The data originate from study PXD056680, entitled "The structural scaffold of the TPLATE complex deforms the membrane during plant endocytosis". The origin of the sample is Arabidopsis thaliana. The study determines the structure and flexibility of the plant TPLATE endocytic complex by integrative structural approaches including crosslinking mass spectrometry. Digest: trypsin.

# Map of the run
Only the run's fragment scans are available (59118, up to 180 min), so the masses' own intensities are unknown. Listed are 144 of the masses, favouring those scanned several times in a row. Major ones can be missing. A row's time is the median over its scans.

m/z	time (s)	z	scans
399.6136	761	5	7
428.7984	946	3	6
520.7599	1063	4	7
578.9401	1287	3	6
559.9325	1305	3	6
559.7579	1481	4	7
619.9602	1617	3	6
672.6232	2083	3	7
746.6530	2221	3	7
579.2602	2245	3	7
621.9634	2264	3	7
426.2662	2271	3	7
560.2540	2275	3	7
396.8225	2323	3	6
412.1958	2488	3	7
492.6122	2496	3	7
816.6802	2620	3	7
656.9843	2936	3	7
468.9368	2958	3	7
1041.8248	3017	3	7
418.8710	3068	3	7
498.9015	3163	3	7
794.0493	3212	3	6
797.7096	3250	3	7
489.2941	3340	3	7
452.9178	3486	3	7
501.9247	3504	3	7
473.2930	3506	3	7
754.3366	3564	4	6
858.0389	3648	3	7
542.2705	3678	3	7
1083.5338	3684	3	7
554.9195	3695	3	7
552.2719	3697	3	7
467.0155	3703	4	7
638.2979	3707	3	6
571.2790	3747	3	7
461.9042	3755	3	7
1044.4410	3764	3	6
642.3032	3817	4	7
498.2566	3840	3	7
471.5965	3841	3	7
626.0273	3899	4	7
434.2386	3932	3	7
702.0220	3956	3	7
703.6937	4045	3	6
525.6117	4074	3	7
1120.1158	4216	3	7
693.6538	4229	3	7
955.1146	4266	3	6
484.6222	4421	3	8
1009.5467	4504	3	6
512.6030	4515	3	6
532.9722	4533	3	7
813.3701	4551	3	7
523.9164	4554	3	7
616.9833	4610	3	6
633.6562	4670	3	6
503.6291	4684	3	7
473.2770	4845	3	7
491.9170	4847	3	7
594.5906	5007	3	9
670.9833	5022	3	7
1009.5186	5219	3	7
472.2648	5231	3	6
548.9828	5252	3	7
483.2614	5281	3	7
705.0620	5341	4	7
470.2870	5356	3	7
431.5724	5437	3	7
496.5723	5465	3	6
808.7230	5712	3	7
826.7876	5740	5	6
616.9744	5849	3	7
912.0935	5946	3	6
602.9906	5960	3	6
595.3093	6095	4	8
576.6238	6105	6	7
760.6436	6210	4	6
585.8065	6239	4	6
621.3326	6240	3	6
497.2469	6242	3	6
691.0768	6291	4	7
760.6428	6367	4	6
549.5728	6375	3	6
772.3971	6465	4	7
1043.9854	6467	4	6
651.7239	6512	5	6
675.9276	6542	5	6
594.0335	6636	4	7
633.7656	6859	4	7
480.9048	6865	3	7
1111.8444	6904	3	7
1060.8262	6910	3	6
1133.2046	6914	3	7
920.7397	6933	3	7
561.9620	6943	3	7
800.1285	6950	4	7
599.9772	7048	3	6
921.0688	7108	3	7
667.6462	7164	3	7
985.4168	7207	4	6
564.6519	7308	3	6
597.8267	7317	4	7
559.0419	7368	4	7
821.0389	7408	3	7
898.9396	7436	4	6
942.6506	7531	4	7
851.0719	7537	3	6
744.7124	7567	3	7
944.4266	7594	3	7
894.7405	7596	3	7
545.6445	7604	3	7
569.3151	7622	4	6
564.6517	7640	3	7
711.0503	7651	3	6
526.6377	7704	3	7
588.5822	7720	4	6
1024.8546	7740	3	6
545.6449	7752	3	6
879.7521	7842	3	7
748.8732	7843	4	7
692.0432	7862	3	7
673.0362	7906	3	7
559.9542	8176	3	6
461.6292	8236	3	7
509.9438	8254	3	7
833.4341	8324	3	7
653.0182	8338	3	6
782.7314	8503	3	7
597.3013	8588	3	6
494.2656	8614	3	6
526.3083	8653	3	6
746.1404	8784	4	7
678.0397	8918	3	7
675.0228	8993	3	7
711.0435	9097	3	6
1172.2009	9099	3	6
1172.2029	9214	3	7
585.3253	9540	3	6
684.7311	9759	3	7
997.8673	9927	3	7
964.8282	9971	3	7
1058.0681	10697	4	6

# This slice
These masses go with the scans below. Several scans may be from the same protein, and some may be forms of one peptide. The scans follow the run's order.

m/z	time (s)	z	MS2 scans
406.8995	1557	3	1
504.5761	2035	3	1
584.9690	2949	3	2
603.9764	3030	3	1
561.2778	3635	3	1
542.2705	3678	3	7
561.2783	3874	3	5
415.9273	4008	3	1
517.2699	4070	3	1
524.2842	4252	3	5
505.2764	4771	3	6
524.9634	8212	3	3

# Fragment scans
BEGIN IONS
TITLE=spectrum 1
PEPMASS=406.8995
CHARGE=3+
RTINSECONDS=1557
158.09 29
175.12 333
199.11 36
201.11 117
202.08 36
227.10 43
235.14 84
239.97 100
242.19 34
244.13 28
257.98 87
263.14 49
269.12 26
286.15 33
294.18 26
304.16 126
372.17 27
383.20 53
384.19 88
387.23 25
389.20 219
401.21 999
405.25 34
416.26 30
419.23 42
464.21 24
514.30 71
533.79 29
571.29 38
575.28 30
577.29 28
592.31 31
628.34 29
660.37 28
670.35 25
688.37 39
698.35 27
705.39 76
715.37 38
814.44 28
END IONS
Interpreted peaks: y3 at 401.21, y1 at 175.12, y2 at 304.16, y3++ at 201.11, y3-NH3 at 384.19, int. YV-CO at 235.14, b6 at 705.39, y4 at 514.30, y3-H2O at 383.20, int. YV at 263.14, int. PE at 227.10, b6-NH3 at 688.37, y6 at 715.37, int. PE-CO at 199.11, int. SN at 202.08, b3 at 405.25, b2 at 242.19, y2-H2O at 286.15, y5 at 628.34, y1-NH3 at 158.09, y7 at 814.44, y6-NH3 at 698.35, b3-H2O at 387.23, int. YVSN at 464.21
Sequences that fit:
#1 IKYVSNLPER (confidence 99%)

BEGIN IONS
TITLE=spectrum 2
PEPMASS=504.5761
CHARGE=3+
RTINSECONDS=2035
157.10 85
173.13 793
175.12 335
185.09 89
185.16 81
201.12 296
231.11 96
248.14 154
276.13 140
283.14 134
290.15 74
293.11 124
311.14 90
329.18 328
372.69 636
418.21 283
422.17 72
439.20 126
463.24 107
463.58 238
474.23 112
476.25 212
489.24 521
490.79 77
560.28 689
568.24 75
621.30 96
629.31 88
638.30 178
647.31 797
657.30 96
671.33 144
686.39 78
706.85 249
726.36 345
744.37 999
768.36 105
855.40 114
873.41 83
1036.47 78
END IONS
Interpreted peaks: y7 at 744.37, y6 at 647.31, a2 at 173.13, y5 at 560.28, y7++ at 372.69, y4 at 489.24, y7-H2O at 726.36, y1 at 175.12, b3 at 329.18, b2 at 201.12, y3 at 418.21, b4 at 476.25, int. QF-CO at 248.14, int. QF at 276.13, int. FY-CO at 283.14, int. QFY at 439.20, int. YE at 293.11, y8-H2O at 855.40, b6 at 768.36, b5-H2O at 621.30, int. FY at 311.14, int. PS at 185.09, y6-H2O at 629.31, int. PS-CO at 157.10, y8 at 873.41, y9 at 1036.47, int. QFYE at 568.24, y2 at 290.15
Sequences that fit:
#1 TVQFYEPSAAQDR (confidence 99%)

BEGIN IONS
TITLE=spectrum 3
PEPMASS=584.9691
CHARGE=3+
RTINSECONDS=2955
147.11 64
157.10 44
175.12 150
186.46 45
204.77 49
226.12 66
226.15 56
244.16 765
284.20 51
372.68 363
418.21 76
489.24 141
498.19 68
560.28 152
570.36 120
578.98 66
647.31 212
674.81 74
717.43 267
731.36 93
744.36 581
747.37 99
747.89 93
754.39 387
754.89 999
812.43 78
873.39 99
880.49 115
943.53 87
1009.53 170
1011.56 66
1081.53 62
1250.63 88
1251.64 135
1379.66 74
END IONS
Against scan 2, this peptide measures about 241.18 Da heavier. Shared peaks include scan 2's y1, y3, y4, y5, y6, y7, y7++ and y8. Moved by the same mass: scan 2's b3 to 570.36 (b5 here), b4 to 717.43 (b6 here), b6 to 1009.53 (b8 here).
Interpreted peaks: y7 at 744.36, y7++ at 372.68, b6 at 717.43, y6 at 647.31, b8 at 1009.53, y5 at 560.28, y1 at 175.12, y4 at 489.24, b5 at 570.36, b7 at 880.49, y8 at 873.39, y3 at 418.21
Sequences that fit:
#1 KLTVQFYEPSAAQDR (confidence 99%)

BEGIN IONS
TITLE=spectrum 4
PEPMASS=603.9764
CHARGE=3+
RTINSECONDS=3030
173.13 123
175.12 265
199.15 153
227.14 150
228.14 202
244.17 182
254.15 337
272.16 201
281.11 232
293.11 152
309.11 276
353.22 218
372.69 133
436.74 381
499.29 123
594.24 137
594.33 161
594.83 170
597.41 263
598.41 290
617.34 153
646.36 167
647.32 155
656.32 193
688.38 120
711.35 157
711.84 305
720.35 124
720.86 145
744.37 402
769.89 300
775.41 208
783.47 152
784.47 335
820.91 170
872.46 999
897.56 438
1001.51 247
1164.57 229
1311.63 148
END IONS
Interpreted peaks: y8 at 872.46, y8++ at 436.74, b2-H2O at 254.15, y12-NH3++ at 711.84, y13++ at 769.89, y9 at 1001.51, y10 at 1164.57, b3-H2O at 353.22, y7 at 775.41, int. VQ at 228.14, b2 at 272.16, y11++ at 656.32, a2 at 244.17, b5 at 646.36, y12-H2O++ at 711.35, y11-H2O++ at 647.32, y5 at 617.34, int. YE at 293.11, y11 at 1311.63, y12++ 13C at 720.86, y12++ at 720.35, b4 at 499.29, y6 at 688.38
Sequences that fit:
#1 (cam)-LTVQFYEPSAAQDRK (confidence 70%)
#2 anything else (confidence 30%)

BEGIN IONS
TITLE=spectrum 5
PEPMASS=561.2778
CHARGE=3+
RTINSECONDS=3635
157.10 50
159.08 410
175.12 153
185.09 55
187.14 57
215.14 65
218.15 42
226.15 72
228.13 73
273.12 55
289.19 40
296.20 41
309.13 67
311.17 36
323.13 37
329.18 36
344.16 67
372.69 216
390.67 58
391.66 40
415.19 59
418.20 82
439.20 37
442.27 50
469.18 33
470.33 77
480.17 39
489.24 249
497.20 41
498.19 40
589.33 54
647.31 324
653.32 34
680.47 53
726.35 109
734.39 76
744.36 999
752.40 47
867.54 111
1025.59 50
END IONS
Compared with scan 3, the neutral mass is about 71.07 Da lighter. The peaks in common include scan 3's y1, y3, y4, y6, y7 and y7++.
Interpreted peaks: y7 at 744.36, int. SA at 159.08, y6 at 647.31, y4 at 489.24, y7++ at 372.69, y1 at 175.12, y7-H2O at 726.35, y3 at 418.20, b6-H2O at 734.39, int. VQ at 228.13, b2 at 215.14, a2 at 187.14, y2-NH3 at 273.12, int. PS at 185.09, b5 at 589.33, b4 at 442.27, int. PS-CO at 157.10, b6 at 752.40, int. FYE(cam) at 497.20, b3-H2O at 296.20, int. QFY at 439.20, int. TVQ at 329.18, int. TVQ-H2O at 311.17
Sequences that fit:
#1 LTVQFYE(cam)PSAAQDR (confidence 90%)

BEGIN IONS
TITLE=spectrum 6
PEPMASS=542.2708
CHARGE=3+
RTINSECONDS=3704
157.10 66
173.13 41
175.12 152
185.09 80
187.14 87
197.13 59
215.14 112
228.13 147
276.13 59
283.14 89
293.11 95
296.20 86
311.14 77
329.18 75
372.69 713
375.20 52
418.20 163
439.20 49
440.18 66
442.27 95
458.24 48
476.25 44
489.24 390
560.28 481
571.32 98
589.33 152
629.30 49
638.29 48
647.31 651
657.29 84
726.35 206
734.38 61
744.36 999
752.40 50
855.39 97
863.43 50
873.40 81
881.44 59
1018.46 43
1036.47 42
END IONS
Compared with scan 5, the neutral mass is about 57.02 Da lighter. Shared peaks include scan 5's b5, b6, y1, y3, y4, y6, y7 and y7++.
Interpreted peaks: y7 at 744.36, y7++ at 372.69, y6 at 647.31, y5 at 560.28, y4 at 489.24, y7-H2O at 726.35, y3 at 418.20, b5 at 589.33, y1 at 175.12, int. VQ at 228.13, b2 at 215.14, b5-H2O at 571.32, y8-H2O at 855.39, int. YE at 293.11, b4 at 442.27, int. FY-CO at 283.14, a2 at 187.14, b3-H2O at 296.20, y8 at 873.40, int. PS at 185.09, int. FY at 311.14, int. TVQ at 329.18, int. PS-CO at 157.10, int. FYE at 440.18, b6-H2O at 734.38, b2-H2O at 197.13, int. QF at 276.13, b7 at 881.44, int. VQF at 375.20, b6 at 752.40, b7-H2O at 863.43, y6-H2O at 629.30, int. QFY at 439.20, int. TVQF at 476.25, y9-H2O at 1018.46, y9 at 1036.47
Sequences that fit:
#1 LTVQFYEPSAAQDR (confidence 99%)

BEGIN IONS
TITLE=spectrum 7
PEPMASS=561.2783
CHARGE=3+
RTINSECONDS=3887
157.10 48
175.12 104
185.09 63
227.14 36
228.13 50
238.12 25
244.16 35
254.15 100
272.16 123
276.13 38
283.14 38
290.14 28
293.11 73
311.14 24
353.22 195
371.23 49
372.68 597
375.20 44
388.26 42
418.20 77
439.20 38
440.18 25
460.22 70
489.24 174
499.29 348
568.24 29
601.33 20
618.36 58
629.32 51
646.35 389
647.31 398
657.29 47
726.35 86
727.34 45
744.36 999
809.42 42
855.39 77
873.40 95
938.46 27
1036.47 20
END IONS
Same precursor as scan 5, but 4 min later. A modification may sit on another residue here, which would move the fragments between the two sites. Shared peaks include scan 5's y1, y3, y4, y6, y7 and y7++.
Interpreted peaks: y7 at 744.36, y7++ at 372.68, y6 at 647.31, b5 at 646.35, b4 at 499.29, b3-H2O at 353.22, y4 at 489.24, b2 at 272.16, y1 at 175.12, b2-H2O at 254.15, y8 at 873.40, y7-H2O at 726.35, y3 at 418.20, y8-H2O at 855.39, int. YE at 293.11, int. PS at 185.09, a5 at 618.36, int. VQ at 228.13, b3 at 371.23, int. PS-CO at 157.10, int. VQF at 375.20, b6 at 809.42, int. QFY at 439.20, int. QF at 276.13, int. FY-CO at 283.14, a2 at 244.16, int. QFYE at 568.24, y2 at 290.14, b7 at 938.46, int. FYE at 440.18, int. FY at 311.14, y9 at 1036.47
Sequences that fit:
#1 (cam)-LTVQFYEPSAAQDR (confidence 75%)
#2 anything else (confidence 25%)

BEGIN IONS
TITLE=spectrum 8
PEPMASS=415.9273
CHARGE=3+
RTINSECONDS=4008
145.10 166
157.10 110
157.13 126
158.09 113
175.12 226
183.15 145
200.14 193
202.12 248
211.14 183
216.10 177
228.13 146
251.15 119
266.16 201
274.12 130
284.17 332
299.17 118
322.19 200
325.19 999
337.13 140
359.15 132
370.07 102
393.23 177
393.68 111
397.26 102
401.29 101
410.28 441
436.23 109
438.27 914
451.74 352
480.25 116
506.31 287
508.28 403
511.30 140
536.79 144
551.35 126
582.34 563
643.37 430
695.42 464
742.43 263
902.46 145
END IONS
Interpreted peaks: b3 at 325.19, b4 at 438.27, y5 at 582.34, y6 at 695.42, a4 at 410.28, y2 at 284.17, y2-H2O at 266.16, int. LN-CO at 200.14, b2 at 211.14, int. LN at 228.13, a2 at 183.15, y4 at 511.30, b5 at 551.35, int. IH at 251.15, int. IAN at 299.17, int. ANIH at 436.23, y3 at 397.26
Sequences that fit:
#1 PLNIIIANIHK (confidence 99%)

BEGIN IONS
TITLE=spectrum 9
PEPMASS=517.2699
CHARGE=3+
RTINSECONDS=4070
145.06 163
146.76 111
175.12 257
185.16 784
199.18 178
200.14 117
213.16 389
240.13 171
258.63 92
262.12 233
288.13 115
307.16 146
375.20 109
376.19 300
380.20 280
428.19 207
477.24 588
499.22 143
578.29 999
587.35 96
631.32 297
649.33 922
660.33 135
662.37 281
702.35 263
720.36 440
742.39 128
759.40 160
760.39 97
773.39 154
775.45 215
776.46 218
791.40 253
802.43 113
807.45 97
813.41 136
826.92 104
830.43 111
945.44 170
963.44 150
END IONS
Interpreted peaks: y5 at 578.29, y6 at 649.33, a2 at 185.16, y4 at 477.24, y7 at 720.36, b2 at 213.16, y3 at 376.19, y6-H2O at 631.32, y7-H2O at 702.35, y1 at 175.12, y8 at 791.40, int. FN at 262.12, y9-H2O at 945.44, b6 at 759.40, y8-H2O at 773.39, y9 at 963.44, b7-NH3 at 813.41, b7 at 830.43, int. LFN at 375.20, b5 at 587.35
Sequences that fit:
#1 VLFNLD(cam)AAATTSNR (confidence 90%)

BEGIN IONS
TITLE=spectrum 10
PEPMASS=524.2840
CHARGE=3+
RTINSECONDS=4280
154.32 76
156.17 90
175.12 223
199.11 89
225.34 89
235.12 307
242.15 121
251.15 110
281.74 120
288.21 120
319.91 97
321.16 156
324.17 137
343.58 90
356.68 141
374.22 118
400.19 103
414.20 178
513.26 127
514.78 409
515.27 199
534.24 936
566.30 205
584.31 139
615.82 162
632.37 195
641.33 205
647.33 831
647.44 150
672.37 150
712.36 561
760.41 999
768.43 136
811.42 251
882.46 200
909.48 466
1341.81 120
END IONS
Interpreted peaks: y6 at 760.41, y4 at 534.24, y5 at 647.33, b6 at 712.36, b7 at 811.42, y1 at 175.12, b5 at 641.33, b3 at 414.20, y5++ at 324.17, b2 at 242.15, y3 at 374.22, int. QD(cam)V at 400.19
Sequences that fit:
#1 LQD(cam)VQAVLLC(cam)AQR (confidence 50%)
#2 (cam)-LQDVQAVLLC(cam)AQR (confidence 40%)
Same sequence; the site is what is uncertain.

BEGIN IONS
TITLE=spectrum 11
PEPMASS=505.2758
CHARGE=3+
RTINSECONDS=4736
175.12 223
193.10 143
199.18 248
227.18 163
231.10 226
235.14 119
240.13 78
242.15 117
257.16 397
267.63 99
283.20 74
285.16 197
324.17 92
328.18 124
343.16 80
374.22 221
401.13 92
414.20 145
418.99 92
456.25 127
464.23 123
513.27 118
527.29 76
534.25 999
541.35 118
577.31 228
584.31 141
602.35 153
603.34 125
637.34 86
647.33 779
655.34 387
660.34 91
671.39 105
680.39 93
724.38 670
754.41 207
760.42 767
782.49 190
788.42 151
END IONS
Interpreted peaks: y4 at 534.25, y5 at 647.33, y6 at 760.42, b6 at 655.34, int. LL-CO at 199.18, y1 at 175.12, y3 at 374.22, b7 at 754.41, int. LL at 227.18, int. DVQA at 414.20, b5 at 584.31, b4 at 456.25, b2 at 242.15, y4++ at 267.63, y5++ at 324.17, b6-H2O at 637.34, int. QDV at 343.16
Sequences that fit:
#1 LQDVQAVLLC(cam)AQR (confidence 99%)

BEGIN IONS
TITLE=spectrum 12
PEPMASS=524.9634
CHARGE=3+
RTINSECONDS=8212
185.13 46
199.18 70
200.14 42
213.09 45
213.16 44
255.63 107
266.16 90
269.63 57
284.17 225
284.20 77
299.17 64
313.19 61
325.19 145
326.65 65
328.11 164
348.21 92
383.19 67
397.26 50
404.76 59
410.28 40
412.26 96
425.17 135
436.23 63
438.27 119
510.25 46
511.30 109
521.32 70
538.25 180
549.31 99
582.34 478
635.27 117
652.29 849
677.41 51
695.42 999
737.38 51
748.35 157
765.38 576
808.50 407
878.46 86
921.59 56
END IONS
Against scan 8, the neutral mass is about 327.11 Da heavier. Shared peaks include that scan's y2, y3, y4, y5 and y6. Moved by the same mass: that scan's b2 to 538.25 (b5 here), b3 to 652.29 (b6 here), b4 to 765.38 (b7 here), b5 to 878.46 (b8 here).
Interpreted peaks: y6 at 695.42, b6 at 652.29, b7 at 765.38, y5 at 582.34, y7 at 808.50, y2 at 284.17, b5 at 538.25, b3 at 328.11, b7-NH3 at 748.35, int. PLN at 325.19, b4 at 425.17, int. PLNI at 438.27, b6-NH3 at 635.27, y4 at 511.30, int. IIAN at 412.26, y6++ at 348.21, y2-H2O at 266.16, b8 at 878.46, int. IAN at 299.17, int. ANIH at 436.23, y7++ at 404.76, y8 at 921.59, a7 at 737.38, y3 at 397.26, int. IA at 185.13, a5 at 510.25, b2 at 213.09
Sequences that fit:
#1 PDDPLNIIIANIHK (confidence 99%)

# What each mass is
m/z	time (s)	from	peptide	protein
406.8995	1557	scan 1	IKYVSNLPER	TPLATE
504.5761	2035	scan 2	TVQFYEPSAAQDR	TPLATE
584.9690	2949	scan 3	KLTVQFYEPSAAQDR	TPLATE
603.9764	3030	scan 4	(cam)-LTVQFYEPSAAQDRK (uncertain)	TPLATE, if the peptide is right
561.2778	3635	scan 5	LTVQFYE(cam)PSAAQDR	TPLATE
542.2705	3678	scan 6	LTVQFYEPSAAQDR	TPLATE
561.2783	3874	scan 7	(cam)-LTVQFYEPSAAQDR (uncertain)	TPLATE, if the peptide is right
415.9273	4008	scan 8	PLNIIIANIHK	TPLATE
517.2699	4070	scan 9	VLFNLD(cam)AAATTSNR	TPLATE
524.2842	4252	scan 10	LQD(cam)VQAVLLC(cam)AQR (site uncertain)	TPLATE
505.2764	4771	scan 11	LQDVQAVLLC(cam)AQR	TPLATE
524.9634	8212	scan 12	PDDPLNIIIANIHK	TPLATE

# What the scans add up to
- Scans 1, 2, 3, 5, 6, 8, 9, 10, 11 and 12: 8 peptides of Protein TPLATE (TPLATE, F4J8D3). These scans cover residues 608-648, 688-697 and 715-729 of its 1176 residues. Scans 4 and 7 may belong here too.